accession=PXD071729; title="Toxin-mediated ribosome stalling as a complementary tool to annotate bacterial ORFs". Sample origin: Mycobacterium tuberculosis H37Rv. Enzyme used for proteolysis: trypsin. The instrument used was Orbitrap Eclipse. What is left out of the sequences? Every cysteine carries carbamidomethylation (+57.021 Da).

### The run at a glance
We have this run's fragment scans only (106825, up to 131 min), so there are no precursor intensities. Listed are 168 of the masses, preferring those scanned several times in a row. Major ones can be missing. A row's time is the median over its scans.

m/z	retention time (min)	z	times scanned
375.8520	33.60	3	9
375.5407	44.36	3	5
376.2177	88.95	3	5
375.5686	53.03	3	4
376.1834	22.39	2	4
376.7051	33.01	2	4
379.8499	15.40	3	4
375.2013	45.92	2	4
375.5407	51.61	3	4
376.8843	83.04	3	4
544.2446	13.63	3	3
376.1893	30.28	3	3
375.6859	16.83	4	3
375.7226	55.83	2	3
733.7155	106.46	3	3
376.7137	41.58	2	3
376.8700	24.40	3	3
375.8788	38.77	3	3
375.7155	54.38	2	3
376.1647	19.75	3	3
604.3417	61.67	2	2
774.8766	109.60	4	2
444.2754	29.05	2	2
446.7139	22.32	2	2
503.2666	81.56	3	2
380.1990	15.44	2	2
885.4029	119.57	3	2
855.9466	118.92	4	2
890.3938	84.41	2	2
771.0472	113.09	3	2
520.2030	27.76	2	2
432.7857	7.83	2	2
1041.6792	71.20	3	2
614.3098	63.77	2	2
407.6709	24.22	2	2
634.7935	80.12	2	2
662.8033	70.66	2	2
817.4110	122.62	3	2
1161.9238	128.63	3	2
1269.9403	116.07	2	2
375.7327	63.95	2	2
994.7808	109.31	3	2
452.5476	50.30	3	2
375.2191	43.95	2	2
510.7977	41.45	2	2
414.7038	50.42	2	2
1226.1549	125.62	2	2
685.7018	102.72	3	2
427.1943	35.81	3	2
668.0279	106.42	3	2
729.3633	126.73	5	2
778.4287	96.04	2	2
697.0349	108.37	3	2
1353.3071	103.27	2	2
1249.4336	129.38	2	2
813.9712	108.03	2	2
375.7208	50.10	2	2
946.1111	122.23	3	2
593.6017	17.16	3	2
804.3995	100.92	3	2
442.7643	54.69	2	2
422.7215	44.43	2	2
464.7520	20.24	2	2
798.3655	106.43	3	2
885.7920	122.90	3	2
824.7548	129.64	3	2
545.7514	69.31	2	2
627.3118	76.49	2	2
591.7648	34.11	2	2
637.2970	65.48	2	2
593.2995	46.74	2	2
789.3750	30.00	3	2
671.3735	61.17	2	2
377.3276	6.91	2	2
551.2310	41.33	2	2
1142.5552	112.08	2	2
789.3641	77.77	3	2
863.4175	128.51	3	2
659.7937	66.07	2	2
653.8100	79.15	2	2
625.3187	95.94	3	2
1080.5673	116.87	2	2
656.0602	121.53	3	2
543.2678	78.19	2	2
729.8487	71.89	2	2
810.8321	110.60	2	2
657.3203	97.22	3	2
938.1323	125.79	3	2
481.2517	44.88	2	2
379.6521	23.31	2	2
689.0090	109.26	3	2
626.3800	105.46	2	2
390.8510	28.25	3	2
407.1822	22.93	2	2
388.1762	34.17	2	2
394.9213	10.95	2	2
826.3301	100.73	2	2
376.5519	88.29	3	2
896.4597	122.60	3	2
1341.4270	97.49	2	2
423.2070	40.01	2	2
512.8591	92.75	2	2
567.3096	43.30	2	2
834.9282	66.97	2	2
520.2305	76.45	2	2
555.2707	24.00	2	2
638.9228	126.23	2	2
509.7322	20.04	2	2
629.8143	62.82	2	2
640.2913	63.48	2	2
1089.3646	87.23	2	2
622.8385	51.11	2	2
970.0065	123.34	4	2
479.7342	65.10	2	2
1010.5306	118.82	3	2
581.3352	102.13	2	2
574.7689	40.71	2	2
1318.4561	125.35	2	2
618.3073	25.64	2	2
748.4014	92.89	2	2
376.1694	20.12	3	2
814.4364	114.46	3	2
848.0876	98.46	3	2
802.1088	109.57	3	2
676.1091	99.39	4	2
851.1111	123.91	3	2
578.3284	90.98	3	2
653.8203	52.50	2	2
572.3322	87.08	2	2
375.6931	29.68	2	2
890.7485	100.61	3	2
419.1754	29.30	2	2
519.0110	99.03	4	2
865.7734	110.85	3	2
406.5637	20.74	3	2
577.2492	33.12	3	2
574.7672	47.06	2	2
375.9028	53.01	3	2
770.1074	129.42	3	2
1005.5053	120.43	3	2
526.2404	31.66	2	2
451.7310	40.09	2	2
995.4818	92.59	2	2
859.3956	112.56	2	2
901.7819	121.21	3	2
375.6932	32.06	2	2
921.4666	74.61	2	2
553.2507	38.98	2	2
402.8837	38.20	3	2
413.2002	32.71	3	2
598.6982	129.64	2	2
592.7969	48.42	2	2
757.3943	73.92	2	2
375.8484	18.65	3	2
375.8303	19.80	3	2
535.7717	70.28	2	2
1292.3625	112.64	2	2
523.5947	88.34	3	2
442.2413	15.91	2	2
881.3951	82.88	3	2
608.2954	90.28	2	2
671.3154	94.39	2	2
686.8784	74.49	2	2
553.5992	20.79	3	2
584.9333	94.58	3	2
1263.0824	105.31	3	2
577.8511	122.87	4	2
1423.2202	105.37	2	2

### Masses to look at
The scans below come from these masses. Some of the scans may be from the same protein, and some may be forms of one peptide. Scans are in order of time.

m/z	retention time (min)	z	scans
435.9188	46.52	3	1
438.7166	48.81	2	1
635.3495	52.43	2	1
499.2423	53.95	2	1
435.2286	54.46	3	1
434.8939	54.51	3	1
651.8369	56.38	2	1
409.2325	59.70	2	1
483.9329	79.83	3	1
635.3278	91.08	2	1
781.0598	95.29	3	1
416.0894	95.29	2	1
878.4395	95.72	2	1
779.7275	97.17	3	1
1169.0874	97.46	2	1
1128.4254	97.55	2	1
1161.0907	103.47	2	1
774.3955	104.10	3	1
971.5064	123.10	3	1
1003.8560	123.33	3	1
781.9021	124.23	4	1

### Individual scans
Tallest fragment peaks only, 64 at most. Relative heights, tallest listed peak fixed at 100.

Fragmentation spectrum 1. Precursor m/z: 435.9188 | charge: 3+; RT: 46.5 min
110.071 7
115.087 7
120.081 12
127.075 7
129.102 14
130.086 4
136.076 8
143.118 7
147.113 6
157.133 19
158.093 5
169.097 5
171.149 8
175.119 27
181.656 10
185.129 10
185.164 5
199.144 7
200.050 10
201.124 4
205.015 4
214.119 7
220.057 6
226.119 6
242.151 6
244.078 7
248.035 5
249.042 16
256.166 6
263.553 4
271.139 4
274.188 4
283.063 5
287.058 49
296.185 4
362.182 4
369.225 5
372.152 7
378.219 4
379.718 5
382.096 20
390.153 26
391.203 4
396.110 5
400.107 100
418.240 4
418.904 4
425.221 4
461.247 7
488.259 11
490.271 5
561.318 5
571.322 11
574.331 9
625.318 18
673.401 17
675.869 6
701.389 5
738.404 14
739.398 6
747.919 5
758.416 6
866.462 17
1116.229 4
Fragment matches:
110.07  H immonium
157.13  a(2)
158.09  y(1)-NH3
175.12  y(1)
185.13  b(2)
214.12  internal AAA
256.17  b(3)
425.22  y(7)-NH3(2+)
488.26  y(4)
490.27  y(8)(2+)
561.32  y(10)(2+)
625.32  y(5)
738.40  y(6)
866.46  y(7)
Putative peptide: IAAAIQLHNQAR [secure]
From: Probable biotin-dependent acyl-coenzyme A carboxylase beta3 subunit (accD3, P9WQH9)

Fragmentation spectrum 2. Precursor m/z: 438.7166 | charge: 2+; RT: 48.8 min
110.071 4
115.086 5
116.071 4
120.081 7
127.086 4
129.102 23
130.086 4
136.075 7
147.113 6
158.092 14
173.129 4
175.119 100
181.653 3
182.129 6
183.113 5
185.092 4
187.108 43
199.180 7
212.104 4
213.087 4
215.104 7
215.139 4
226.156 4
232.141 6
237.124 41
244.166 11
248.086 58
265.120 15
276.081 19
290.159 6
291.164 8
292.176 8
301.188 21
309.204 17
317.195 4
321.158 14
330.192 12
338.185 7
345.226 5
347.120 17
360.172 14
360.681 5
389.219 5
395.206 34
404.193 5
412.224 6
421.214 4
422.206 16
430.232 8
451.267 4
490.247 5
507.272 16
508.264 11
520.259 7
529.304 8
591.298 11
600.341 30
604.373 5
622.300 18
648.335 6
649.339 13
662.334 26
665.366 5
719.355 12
Fragment matches:
158.09  y(1)-NH3
175.12  y(1)
187.11  a(2)
215.10  b(2)
389.22  y(3)
520.26  y(4)
591.30  y(5)
662.33  y(6)
Putative peptide: DVAAMVDR [favoured]
From: Possible transferase (Possibly glycosyltransferase) (Rv3631, O06376), if the peptide is right

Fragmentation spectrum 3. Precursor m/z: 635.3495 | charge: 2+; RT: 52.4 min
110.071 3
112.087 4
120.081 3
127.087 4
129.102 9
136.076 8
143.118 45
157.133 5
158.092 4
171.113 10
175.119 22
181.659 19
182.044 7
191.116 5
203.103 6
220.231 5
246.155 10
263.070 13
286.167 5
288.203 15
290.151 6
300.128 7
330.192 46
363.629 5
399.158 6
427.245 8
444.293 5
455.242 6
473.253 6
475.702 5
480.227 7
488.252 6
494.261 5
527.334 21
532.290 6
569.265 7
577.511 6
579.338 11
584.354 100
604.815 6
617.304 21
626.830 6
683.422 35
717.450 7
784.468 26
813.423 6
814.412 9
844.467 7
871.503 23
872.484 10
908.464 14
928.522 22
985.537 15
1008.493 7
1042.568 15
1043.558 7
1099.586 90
Fragment matches:
112.09  R-NH3 immonium
143.12  a(2)
158.09  y(1)-NH3
171.11  b(2)
175.12  y(1)
288.20  y(2)
427.25  y(9)-H2O(2+)
527.33  y(5)
569.27  b(8)-H2O
584.35  y(6)
683.42  y(7)
784.47  y(8)
871.50  y(9)
928.52  y(10)
985.54  y(11)
1042.57  y(12)
1099.59  y(13)
Putative peptide: AVGGGGSTVGPAALR [secure]
From: Probable biotin-dependent acyl-coenzyme A carboxylase beta3 subunit (accD3, P9WQH9)

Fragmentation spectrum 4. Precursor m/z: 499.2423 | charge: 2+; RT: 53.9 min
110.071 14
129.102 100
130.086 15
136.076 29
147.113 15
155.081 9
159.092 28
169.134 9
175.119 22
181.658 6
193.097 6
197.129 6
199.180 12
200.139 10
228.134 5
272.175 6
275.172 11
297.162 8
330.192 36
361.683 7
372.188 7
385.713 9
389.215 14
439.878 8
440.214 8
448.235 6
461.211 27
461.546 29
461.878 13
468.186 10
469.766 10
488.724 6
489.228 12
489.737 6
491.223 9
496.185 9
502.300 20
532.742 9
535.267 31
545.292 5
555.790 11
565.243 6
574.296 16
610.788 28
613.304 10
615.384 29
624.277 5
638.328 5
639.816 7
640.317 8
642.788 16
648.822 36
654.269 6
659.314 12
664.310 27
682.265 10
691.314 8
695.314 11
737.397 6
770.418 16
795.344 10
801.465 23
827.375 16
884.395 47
Fragment matches:
136.08  Y immonium
175.12  y(1)
448.24  y(3)
535.27  y(4)
664.31  y(5)
827.38  y(6)
884.40  y(7)
Putative peptide: LGYESLCR [secure]
From: Possible transposase (Rv3386, O50413)
Probable co-eluting peptide: AKADGDHWILNGAK/3 at m/z 499.26, with y(1) 147.11, b(2) 200.14, y(3) 275.17, y(4) 389.22, y(5) 502.30, y(6) 615.38, b(7) 695.31, y(7) 801.47

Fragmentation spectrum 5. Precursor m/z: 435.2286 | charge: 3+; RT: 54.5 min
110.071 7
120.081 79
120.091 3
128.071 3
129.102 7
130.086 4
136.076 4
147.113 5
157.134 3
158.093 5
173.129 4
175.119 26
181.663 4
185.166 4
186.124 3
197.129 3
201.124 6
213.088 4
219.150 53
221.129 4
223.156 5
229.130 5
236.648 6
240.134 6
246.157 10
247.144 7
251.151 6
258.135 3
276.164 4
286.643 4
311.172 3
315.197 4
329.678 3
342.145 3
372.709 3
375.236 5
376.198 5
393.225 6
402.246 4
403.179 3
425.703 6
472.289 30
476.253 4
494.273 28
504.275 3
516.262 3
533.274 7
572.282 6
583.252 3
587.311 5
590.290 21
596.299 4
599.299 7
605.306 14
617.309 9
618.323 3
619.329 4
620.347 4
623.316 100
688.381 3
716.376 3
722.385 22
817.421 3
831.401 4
Fragment matches:
158.09  y(1)-NH3
175.12  y(1)
229.13  y(2)-NH3
240.13  b(3)-H2O
246.16  y(2)
258.14  y(5)-H2O(2+)
286.64  y(6)-H2O(2+)
476.25  y(4)
533.27  y(5)
572.28  y(6)-H2O
590.29  y(6)
623.32  y(13)(2+)
817.42  y(9)
Putative peptide: GSLVEGGIGGTEAR as its M+1 isotope [secure]
From: Low molecular weight antigen MTB12 (mtb12, P9WIN7)

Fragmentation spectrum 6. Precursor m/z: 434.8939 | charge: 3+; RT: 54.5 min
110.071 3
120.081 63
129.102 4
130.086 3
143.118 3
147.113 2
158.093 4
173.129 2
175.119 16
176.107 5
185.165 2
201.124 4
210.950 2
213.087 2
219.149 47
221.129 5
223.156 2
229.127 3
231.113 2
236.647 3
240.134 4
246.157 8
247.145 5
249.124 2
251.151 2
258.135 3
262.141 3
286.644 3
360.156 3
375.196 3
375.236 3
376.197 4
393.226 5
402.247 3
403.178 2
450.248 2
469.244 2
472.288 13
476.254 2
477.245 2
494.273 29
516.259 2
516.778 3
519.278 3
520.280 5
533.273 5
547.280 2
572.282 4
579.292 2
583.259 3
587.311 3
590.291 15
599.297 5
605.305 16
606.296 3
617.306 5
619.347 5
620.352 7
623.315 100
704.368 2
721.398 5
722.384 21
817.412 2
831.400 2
Fragment matches:
158.09  y(1)-NH3
175.12  y(1)
229.13  y(2)-NH3
240.13  b(3)-H2O
246.16  y(2)
258.14  y(5)-H2O(2+)
286.64  y(6)-H2O(2+)
375.20  y(3)
476.25  y(4)
533.27  y(5)
572.28  y(6)-H2O
590.29  y(6)
623.32  y(13)(2+)
817.41  y(9)
Putative peptide: GSLVEGGIGGTEAR [secure]
From: Low molecular weight antigen MTB12 (mtb12, P9WIN7)

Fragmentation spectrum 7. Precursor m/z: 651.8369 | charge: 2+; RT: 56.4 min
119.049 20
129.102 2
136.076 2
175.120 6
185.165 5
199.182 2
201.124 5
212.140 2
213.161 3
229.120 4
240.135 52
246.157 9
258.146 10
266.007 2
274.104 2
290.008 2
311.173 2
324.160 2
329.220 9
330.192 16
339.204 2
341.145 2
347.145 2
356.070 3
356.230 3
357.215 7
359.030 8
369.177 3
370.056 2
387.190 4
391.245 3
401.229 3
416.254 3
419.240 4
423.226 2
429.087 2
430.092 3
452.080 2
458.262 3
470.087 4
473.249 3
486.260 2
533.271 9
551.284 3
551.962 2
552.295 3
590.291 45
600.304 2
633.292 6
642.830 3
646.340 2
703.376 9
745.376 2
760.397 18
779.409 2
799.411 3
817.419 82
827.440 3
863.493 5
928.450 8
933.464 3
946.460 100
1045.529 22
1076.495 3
Same neutral mass as scan 6, in a different charge state, but 2 min later. Recurring here: that scan's y(1), y(2), y(5), y(6) and y(9).
Fragment matches:
175.12  y(1)
185.17  internal LV-CO
201.12  internal SL
213.16  internal LV
229.12  internal VE
240.14  b(3)-H2O
246.16  y(2)
258.15  b(3)
329.22  a(4)
339.20  b(4)-H2O
357.22  b(4)
458.26  a(5)
486.26  b(5)
533.27  y(5)
590.29  y(6)
600.30  b(7)
642.83  precursor-H2O(2+)
703.38  y(7)
760.40  y(8)
799.41  y(9)-H2O
817.42  y(9)
928.45  y(10)-H2O
946.46  y(10)
1045.53  y(11)
Putative peptide: GSLVEGGIGGTEAR [secure]
From: Low molecular weight antigen MTB12 (mtb12, P9WIN7)

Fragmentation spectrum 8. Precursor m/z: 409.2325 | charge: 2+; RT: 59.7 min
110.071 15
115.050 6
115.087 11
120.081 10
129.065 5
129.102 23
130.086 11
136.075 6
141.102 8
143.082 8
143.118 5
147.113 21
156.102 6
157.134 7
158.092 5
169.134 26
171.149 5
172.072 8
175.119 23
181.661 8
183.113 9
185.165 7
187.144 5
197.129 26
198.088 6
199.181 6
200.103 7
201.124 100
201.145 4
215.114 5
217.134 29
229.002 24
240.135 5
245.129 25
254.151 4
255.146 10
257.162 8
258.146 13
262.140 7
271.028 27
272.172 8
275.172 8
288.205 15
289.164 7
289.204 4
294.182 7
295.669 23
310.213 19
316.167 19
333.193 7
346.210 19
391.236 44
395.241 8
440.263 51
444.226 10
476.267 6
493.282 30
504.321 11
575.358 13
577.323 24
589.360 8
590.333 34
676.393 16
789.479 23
Fragment matches:
115.05  b(2)
120.08  F immonium
129.10  y(1)-H2O
130.09  y(1)-NH3
147.11  y(1)
172.07  b(3)
294.18  y(2)
391.24  y(3)
504.32  y(4)
575.36  y(5)
Putative peptide: GGGAALPFK [probable]
From: Probable tRNA-dihydrouridine synthase (dus, P9WNS7)
Probable co-eluting peptide: AAVPVLVHPAPR/3 at m/z 409.58, with b(2) 143.08, y(1) 175.12, y(2) 272.17, y(4) 440.26, y(5) 577.32, y(6) 676.39, y(7) 789.48

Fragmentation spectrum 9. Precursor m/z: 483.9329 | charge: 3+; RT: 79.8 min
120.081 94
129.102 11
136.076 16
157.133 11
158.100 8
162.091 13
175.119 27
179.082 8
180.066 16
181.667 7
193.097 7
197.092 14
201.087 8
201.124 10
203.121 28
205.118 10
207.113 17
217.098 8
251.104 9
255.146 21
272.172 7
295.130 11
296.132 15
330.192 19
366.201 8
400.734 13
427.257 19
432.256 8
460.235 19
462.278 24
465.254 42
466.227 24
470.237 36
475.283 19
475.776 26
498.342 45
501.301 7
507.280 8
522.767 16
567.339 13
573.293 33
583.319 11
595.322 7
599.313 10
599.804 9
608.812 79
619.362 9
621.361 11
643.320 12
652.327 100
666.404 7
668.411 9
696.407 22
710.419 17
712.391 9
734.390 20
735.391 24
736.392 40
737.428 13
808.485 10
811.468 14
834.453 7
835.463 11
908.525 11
Fragment matches:
157.13  a(2)
175.12  y(1)
567.34  y(5)
666.40  y(6)
737.43  y(7)
808.49  y(8)
Putative peptide: IAEAEGAAAVALHAR [probable]
From: Probable tRNA-dihydrouridine synthase (dus, P9WNS7)
Probable co-eluting peptide: RTPDLLPR/2 at m/z 484.29, with y(2) 272.17, b(4) 470.24, y(4) 498.34, b(5) 583.32, b(6) 696.41, y(6) 710.42, y(7) 811.47

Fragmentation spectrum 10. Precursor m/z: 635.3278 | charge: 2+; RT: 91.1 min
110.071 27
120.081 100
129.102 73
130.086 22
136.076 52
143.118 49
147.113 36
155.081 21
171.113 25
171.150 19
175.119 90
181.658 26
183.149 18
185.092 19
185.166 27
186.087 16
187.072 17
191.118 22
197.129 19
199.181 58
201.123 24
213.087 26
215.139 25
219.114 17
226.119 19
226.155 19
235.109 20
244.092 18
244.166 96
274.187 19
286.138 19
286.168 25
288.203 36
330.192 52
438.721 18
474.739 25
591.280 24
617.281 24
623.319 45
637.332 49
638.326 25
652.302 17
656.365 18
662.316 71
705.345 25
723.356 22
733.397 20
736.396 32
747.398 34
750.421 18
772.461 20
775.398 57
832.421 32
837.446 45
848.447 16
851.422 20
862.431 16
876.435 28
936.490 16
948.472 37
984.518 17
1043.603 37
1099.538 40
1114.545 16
Fragment matches:
120.08  F immonium
136.08  Y immonium
143.12  a(2)
171.11  b(2)
175.12  y(1)
274.19  y(2)
286.14  b(3)
623.32  y(5)
736.40  y(6)
837.45  y(7)
984.52  y(8)
1099.54  y(9)
Putative peptide: AVDFTLGYEVR [secure]
From: Conserved protein (Rv2475c, I6Y9E8)

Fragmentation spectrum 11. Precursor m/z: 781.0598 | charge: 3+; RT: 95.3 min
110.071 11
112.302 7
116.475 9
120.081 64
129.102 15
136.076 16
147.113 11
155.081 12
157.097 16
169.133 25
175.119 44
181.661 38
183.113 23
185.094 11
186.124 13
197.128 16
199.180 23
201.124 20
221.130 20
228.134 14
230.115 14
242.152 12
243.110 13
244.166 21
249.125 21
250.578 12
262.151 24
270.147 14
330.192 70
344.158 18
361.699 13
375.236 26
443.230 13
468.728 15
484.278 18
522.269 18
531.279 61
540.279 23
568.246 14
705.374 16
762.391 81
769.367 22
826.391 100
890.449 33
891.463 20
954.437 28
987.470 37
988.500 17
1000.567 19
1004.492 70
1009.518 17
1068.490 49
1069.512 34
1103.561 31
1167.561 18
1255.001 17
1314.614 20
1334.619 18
Fragment matches:
120.08  F immonium
175.12  y(1)
183.11  b(2)-H2O
201.12  b(2)
243.11  internal QGG
262.15  y(2)
270.15  b(3)-H2O
344.16  internal TQN
375.24  y(3)
484.28  b(5)
522.27  y(4)
540.28  internal PVTQN
762.39  y(7)-CH4SO
769.37  y(6)
826.39  y(7)
890.45  y(8)-CH4SO
1004.49  y(9)-CH4SO
1068.49  y(9)
1103.56  y(10)-CH4SO
1167.56  y(10)
Putative peptide: LSSPVTQNVTFVNQGGW[+3.9949]M[+15.9949]LSR [probable]
From: Low molecular weight antigen MTB12 (mtb12, P9WIN7)

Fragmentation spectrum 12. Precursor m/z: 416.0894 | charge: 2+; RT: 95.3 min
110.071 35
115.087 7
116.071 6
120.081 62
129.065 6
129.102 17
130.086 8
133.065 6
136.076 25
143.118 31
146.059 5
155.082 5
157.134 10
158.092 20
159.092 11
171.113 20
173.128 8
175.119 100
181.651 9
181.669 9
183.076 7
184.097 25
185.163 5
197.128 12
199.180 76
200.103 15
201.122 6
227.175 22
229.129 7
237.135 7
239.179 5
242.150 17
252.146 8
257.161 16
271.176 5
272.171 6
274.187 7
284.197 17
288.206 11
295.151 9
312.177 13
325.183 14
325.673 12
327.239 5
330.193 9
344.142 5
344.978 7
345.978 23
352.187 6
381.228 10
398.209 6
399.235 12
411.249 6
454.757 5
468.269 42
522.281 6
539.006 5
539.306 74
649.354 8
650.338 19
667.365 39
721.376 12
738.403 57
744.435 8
Fragment matches: -
Putative peptide: unknown
Several fragments fit a peptide of similar m/z: ILIGLAQAGVHR/3 at m/z 416.59, with y(1) 175.12, b(2) 227.18, y(2) 312.18, y(3) 411.25, y(4) 468.27, y(5) 539.31, y(6) 667.37, y(7) 738.40

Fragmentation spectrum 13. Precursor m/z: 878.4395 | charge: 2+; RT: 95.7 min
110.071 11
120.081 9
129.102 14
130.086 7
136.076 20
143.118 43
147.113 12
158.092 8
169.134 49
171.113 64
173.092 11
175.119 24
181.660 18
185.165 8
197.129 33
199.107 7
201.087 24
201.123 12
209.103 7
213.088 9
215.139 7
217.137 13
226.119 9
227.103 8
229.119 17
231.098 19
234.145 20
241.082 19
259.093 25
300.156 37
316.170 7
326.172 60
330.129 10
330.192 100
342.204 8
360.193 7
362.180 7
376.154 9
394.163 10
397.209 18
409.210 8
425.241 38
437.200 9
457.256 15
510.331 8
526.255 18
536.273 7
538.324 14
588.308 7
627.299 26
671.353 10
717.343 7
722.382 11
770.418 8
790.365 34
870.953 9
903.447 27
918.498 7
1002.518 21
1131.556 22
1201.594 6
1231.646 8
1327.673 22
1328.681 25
Fragment matches:
129.10  y(1)-H2O
130.09  y(1)-NH3
136.08  Y immonium
143.12  a(2)
147.11  y(1)
171.11  b(2)
234.15  y(2)
300.16  b(3)
326.17  internal EPV
330.13  internal AEE
342.20  internal EVL
376.15  internal YTE-H2O
394.16  internal YTE
397.21  y(3)
425.24  internal PVEV
526.26  b(5)
538.32  internal PVEVL
627.30  y(5)
790.37  y(6)
903.45  y(7)
1002.52  y(8)
1131.56  y(9)
1327.67  y(11)
1328.68  y(11) M+1
Putative peptide: VAEEPVEVLYTEYSK [secure]
From: Possible transferase (Possibly glycosyltransferase) (Rv3631, O06376)

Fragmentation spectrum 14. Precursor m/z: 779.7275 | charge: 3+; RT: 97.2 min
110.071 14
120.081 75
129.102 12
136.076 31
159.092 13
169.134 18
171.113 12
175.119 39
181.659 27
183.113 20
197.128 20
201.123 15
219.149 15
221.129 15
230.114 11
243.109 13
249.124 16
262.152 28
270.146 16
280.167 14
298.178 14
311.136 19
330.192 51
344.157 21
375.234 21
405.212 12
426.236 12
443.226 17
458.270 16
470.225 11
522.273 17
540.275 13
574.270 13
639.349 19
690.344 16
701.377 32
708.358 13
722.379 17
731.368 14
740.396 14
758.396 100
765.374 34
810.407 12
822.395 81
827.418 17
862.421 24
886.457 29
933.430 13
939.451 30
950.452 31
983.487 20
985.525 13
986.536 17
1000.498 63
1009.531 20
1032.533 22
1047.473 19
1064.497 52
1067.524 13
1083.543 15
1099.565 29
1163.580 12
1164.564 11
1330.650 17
Compared with scan 11, the neutral mass is about 4.00 Da lighter. Shared peaks include that scan's b(2), y(1), y(2), y(3) and y(4). Moved by the same mass: that scan's y(6) to 765.37, y(7) to 822.40, y(9) to 1064.50, y(10) to 1163.58.
Fragment matches:
120.08  F immonium
159.09  W immonium
175.12  y(1)
183.11  b(2)-H2O
201.12  b(2)
243.11  internal QGG
262.15  y(2)
270.15  b(3)-H2O
280.17  internal PVT-H2O
298.18  internal PVT
344.16  internal TQN
375.23  y(3)
426.24  internal PVTQ
443.23  internal VTQN
458.27  y(4)-CH4SO
522.27  y(4)
540.28  internal PVTQN
639.35  internal PVTQNV
690.34  y(5)-H2O
701.38  y(6)-CH4SO
708.36  y(5)
758.40  y(7)-CH4SO
765.37  y(6)
810.41  b(8)-NH3
822.40  y(7)
827.42  b(8)
886.46  y(8)-CH4SO
933.43  y(8)-NH3
950.45  y(8)
1000.50  y(9)-CH4SO
1009.53  b(10)-H2O
1047.47  y(9)-NH3
1064.50  y(9)
1099.57  y(10)-CH4SO
1163.58  y(10)
Putative peptide: LSSPVTQNVTFVNQGGWM[+15.9949]LSR [secure]
From: Low molecular weight antigen MTB12 (mtb12, P9WIN7)

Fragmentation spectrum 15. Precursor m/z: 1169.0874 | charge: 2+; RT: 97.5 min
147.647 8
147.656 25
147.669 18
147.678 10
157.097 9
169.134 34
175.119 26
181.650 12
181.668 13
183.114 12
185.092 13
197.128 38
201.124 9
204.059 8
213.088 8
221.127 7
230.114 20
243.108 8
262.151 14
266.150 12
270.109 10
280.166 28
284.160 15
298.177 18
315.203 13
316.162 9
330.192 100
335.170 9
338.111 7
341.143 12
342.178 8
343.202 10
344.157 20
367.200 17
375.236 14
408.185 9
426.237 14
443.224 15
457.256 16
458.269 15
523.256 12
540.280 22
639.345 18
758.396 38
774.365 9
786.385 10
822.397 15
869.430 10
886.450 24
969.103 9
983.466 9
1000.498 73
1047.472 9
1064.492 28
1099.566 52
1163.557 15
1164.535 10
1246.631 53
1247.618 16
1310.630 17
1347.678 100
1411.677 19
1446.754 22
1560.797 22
Same neutral mass as scan 14, at another charge and at about the same time. Shared peaks include scan 14's b(2), y(1), y(2), y(3), y(7), y(9) and y(10).
Fragment matches:
175.12  y(1)
183.11  b(2)-H2O
201.12  b(2)
262.15  y(2)
367.20  b(4)-H2O
375.24  y(3)
458.27  y(4)-CH4SO
758.40  y(7)-CH4SO
822.40  y(7)
886.45  y(8)-CH4SO
1000.50  y(9)-CH4SO
1047.47  y(9)-NH3
1064.49  y(9)
1099.57  y(10)-CH4SO
1163.56  y(10)
1246.63  y(11)-CH4SO
1310.63  y(11)
1347.68  y(12)-CH4SO
1411.68  y(12)
1446.75  y(13)-CH4SO
1560.80  y(14)-CH4SO
Putative peptide: LSSPVTQNVTFVNQGGWM[+15.9949]LSR [probable]
From: Low molecular weight antigen MTB12 (mtb12, P9WIN7)

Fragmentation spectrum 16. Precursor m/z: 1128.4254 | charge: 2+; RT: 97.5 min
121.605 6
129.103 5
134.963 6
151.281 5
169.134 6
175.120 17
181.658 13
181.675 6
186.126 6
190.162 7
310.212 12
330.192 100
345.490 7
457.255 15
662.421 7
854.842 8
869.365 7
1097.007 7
Fragment matches: -
Putative peptide: unassigned

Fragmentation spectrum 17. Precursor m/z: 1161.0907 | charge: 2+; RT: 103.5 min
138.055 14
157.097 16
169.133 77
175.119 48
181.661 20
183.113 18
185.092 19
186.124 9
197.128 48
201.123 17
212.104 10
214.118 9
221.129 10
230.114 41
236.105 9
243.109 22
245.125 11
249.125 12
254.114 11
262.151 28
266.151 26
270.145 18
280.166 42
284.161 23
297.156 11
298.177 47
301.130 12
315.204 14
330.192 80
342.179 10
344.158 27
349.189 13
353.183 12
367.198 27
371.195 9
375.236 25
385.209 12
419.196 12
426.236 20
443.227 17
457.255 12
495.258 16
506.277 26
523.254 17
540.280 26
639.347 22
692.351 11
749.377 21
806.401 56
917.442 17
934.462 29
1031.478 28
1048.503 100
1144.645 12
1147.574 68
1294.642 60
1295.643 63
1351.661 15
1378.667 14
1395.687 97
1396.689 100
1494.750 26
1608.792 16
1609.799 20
Against scan 15, this peptide measures about 15.99 Da lighter. Shared peaks include scan 15's b(2), y(1), y(2) and y(3). Moved by the same mass: that scan's y(7) to 806.40, y(9) to 1048.50, y(10) to 1147.57, y(11) to 1294.64, y(12) to 1395.69.
Fragment matches:
157.10  internal SP-CO
169.13  internal PV-CO
175.12  y(1)
183.11  b(2)-H2O
185.09  internal SP
186.12  internal NV-CO
197.13  internal PV
201.12  b(2)
212.10  internal TQ-H2O
214.12  internal NV
221.13  internal TF-CO
230.11  internal TQ
243.11  internal QN
245.13  y(2)-NH3
249.13  internal TF
262.15  y(2)
266.15  internal SPV-H2O
270.15  b(3)-H2O
280.17  internal PVT-H2O
284.16  internal SPV
298.18  internal PVT
301.13  internal GGW
342.18  internal QNV
344.16  internal TQN
367.20  b(4)-H2O
371.20  internal SSPV
375.24  y(3)
385.21  b(4)
426.24  internal PVTQ
443.23  internal VTQN
506.28  y(4)
540.28  internal PVTQN
639.35  internal PVTQNV
692.35  y(5)
749.38  y(6)
806.40  y(7)
917.44  y(8)-NH3
934.46  y(8)
1031.48  y(9)-NH3
1048.50  y(9)
1147.57  y(10)
1294.64  y(11)
1295.64  y(11) M+1
1378.67  y(12)-NH3
1395.69  y(12)
1396.69  y(12) M+1
1494.75  y(13)
1608.79  y(14)
1609.80  y(14) M+1
Putative peptide: LSSPVTQNVTFVNQGGWMLSR [secure]
From: Low molecular weight antigen MTB12 (mtb12, P9WIN7)

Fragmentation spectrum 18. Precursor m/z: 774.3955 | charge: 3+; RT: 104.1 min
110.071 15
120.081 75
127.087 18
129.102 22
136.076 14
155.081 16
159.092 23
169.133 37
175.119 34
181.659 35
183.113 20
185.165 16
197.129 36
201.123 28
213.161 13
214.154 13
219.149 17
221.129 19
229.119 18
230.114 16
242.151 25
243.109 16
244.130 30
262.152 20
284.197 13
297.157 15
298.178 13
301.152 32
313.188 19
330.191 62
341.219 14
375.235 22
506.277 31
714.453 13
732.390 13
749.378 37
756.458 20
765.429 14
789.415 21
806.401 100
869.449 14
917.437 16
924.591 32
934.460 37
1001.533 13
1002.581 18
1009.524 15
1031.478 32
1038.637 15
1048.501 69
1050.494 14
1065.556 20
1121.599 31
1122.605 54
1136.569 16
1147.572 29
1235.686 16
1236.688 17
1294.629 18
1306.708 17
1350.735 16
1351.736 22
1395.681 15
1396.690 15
Same neutral mass as scan 17, at another charge. Recurring here: scan 17's y(4), y(6), y(7), y(8), y(9), y(10), y(11) and y(12).
Fragment matches:
120.08  F immonium
159.09  W immonium
175.12  y(1)
183.11  b(2)-H2O
201.12  b(2)
243.11  internal QGG
262.15  y(2)
298.18  internal PVT
375.24  y(3)
506.28  y(4)
749.38  y(6)
806.40  y(7)
917.44  y(8)-NH3
934.46  y(8)
1009.52  b(10)-H2O
1031.48  y(9)-NH3
1048.50  y(9)
1147.57  y(10)
1294.63  y(11)
1395.68  y(12)
1396.69  y(12) M+1
Putative peptide: LSSPVTQNVTFVNQGGWMLSR [secure]
From: Low molecular weight antigen MTB12 (mtb12, P9WIN7)

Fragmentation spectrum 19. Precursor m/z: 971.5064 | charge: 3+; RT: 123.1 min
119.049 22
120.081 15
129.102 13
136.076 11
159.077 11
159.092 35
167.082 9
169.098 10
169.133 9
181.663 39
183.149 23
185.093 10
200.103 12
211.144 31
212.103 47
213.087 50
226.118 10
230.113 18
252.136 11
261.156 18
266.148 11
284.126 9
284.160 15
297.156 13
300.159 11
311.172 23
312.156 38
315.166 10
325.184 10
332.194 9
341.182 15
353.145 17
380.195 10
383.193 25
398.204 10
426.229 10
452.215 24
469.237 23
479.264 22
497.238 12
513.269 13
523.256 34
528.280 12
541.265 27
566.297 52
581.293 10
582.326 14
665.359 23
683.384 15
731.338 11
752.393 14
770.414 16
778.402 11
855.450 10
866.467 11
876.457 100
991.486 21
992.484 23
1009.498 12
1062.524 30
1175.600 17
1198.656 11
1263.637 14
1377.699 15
Fragment matches:
120.08  F immonium
129.10  y(1)-H2O
159.08  b(2)
169.10  internal AP
185.09  internal PD-CO
200.10  internal AQ
212.10  b(3)-H2O
213.09  internal PD
230.11  b(3)
261.16  y(2)
284.13  internal APD
311.17  internal PNV
312.16  internal PDV
315.17  y(3)-NH3
332.19  y(3)
341.18  internal PTAA
383.19  internal APDV
398.20  internal PNVS
479.26  y(4)
513.27  a(6)
523.26  b(6)-H2O
541.27  b(6)
566.30  y(5)
581.29  internal PDVPTA
582.33  internal PTAAQL
665.36  y(6)
876.46  y(8)
991.49  y(9)
992.48  b(11)-NH3
1009.50  b(11)
1062.52  y(10)
1175.60  y(11)
1377.70  y(27)(2+)
Putative peptide: ASAPDVPTAAQLTSLLNSLADPNVSFANK [probable]
From: Low molecular weight antigen MTB12 (mtb12, P9WIN7)

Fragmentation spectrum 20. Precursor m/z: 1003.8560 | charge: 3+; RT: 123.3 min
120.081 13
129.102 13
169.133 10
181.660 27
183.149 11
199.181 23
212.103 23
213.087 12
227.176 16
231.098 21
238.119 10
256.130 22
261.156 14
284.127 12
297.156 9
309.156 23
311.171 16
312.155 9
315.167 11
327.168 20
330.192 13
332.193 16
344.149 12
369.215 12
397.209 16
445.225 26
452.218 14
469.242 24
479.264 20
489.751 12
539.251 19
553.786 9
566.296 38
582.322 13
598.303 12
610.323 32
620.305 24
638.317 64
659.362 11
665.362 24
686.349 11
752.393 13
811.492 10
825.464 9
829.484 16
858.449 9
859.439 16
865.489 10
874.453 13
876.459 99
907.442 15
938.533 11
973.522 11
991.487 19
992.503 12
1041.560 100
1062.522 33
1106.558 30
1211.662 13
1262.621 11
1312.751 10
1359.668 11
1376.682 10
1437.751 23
Against scan 19, this peptide measures about 97.05 Da heavier. Shared peaks include that scan's y(2), y(3), y(4), y(5), y(6), y(8), y(9) and y(10). Shifted by that mass: scan 19's b(2) to 256.13 (b(3) here), b(3) to 327.17 (b(4) here), b(6) to 638.32 (b(7) here), b(11) to 1106.56 (b(12) here).
Fragment matches:
120.08  F immonium
129.10  y(1)-H2O
199.18  internal LL-CO
212.10  internal PN
213.09  internal PD
227.18  internal LL
238.12  b(3)-H2O
256.13  b(3)
261.16  y(2)
284.13  internal APD
309.16  b(4)-H2O
311.17  internal PNV
312.16  internal PDV
315.17  y(3)-NH3
327.17  b(4)
332.19  y(3)
369.22  internal VPTA
397.21  internal LADP
469.24  internal PTAAQ
479.26  y(4)
539.25  b(6)
566.30  y(5)
582.32  internal PTAAQL
610.32  a(7)
620.31  b(7)-H2O
638.32  b(7)
665.36  y(6)
858.45  y(8)-H2O
859.44  y(8)-NH3
876.46  y(8)
991.49  y(9)
1062.52  y(10)
1106.56  b(12)
1359.67  y(13)-NH3
1376.68  y(13)
Putative peptide: PASAPDVPTAAQLTSLLNSLADPNVSFANK [secure]
From: Low molecular weight antigen MTB12 (mtb12, P9WIN7)

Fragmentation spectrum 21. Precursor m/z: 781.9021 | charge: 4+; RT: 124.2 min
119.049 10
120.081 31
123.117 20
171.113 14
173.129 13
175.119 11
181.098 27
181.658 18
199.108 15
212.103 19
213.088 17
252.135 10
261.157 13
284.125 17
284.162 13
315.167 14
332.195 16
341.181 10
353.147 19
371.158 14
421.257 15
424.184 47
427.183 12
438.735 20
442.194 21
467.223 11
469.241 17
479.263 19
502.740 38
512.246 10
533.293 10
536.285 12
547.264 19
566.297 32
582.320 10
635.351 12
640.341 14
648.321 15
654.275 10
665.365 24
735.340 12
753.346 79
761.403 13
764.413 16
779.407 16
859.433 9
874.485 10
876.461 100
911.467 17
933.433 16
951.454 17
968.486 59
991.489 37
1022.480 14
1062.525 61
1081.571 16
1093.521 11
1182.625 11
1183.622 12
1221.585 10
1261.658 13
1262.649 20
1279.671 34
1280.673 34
Against scan 20, the neutral mass is about 115.03 Da heavier. Shared peaks include that scan's y(2), y(3), y(4), y(5), y(6), y(8), y(9) and y(10). Moved by the same mass: scan 20's b(3) to 371.16 (b(4) here), b(4) to 442.19 (b(5) here), b(6) to 654.28 (b(7) here), b(7) to 753.35 (b(8) here), b(12) to 1221.59 (b(13) here).
Fragment matches:
120.08  F immonium
171.11  internal PT-CO
181.10  internal PT-H2O
199.11  internal PT
212.10  internal PN
213.09  b(2)
261.16  y(2)
284.13  b(3)
315.17  y(3)-NH3
332.20  y(3)
341.18  internal PTAA
353.15  b(4)-H2O
371.16  b(4)
424.18  b(5)-H2O
438.74  y(8)(2+)
442.19  b(5)
469.24  internal PTAAQ
479.26  y(4)
566.30  y(5)
654.28  b(7)
665.37  y(6)
735.34  b(8)-H2O
753.35  b(8)
761.40  y(7)-H2O
779.41  y(7)
859.43  y(8)-NH3
876.46  y(8)
933.43  b(10)-H2O
951.45  b(10)
991.49  y(9)
1022.48  b(11)
1062.53  y(10)
1093.52  b(12)
1221.59  b(13)
1262.65  y(12)
Putative peptide: DPASAPDVPTAAQLTSLLNSLADPNVSFANK [secure]
From: Low molecular weight antigen MTB12 (mtb12, P9WIN7)
Probable co-eluting peptide: VSIGGSDSTFLPTLGEFVDFVR/3 at m/z 781.74, with y(1) 175.12, y(3) 421.26, y(4) 536.29, y(5) 635.35, y(7) 911.47, y(8) 968.49, y(9) 1081.57, y(10) 1182.63, y(11) 1279.67

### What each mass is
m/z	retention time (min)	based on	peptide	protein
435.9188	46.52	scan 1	IAAAIQLHNQAR	accD3
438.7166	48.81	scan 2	DVAAMVDR (uncertain)	Possible transferase (Possibly glycosyltransferase) (O06376), if the peptide is right
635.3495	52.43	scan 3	AVGGGGSTVGPAALR	accD3
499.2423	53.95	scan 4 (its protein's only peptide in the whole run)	LGYESLCR	Possible transposase (O50413) (rests on one peptide)
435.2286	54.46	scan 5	GSLVEGGIGGTEAR as its M+1 isotope	mtb12
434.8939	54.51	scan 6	GSLVEGGIGGTEAR	mtb12
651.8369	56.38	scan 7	GSLVEGGIGGTEAR	mtb12
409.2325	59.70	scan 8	GGGAALPFK	dus
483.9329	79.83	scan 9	IAEAEGAAAVALHAR	dus
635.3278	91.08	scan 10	AVDFTLGYEVR	Conserved protein (I6Y9E8)
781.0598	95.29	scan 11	LSSPVTQNVTFVNQGGW[+3.9949]M[+15.9949]LSR	mtb12
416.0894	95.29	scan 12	no label	-
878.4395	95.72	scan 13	VAEEPVEVLYTEYSK	Possible transferase (Possibly glycosyltransferase) (O06376)
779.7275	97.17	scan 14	LSSPVTQNVTFVNQGGWM[+15.9949]LSR	mtb12
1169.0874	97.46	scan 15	LSSPVTQNVTFVNQGGWM[+15.9949]LSR	mtb12
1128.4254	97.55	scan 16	no label	-
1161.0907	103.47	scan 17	LSSPVTQNVTFVNQGGWMLSR	mtb12
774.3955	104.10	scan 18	LSSPVTQNVTFVNQGGWMLSR	mtb12
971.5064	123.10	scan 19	ASAPDVPTAAQLTSLLNSLADPNVSFANK	mtb12
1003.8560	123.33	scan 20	PASAPDVPTAAQLTSLLNSLADPNVSFANK	mtb12
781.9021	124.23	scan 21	DPASAPDVPTAAQLTSLLNSLADPNVSFANK	mtb12

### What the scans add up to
- Scans 1 and 3: 2 peptides of Probable biotin-dependent acyl-coenzyme A carboxylase beta3 subunit (accD3, P9WQH9). These scans cover residues 124-135 and 302-316 of its 495 residues.
- Scans 5, 6, 7, 11, 14, 15, 17, 18, 19, 20 and 21: 5 peptides of Low molecular weight antigen MTB12 (mtb12, P9WIN7). These scans cover residues 49-93 and 136-156 of its 168 residues.
- Scans 8 and 9: 2 peptides of Probable tRNA-dihydrouridine synthase (dus, P9WNS7). These scans cover residues 129-137 and 180-194 of its 389 residues.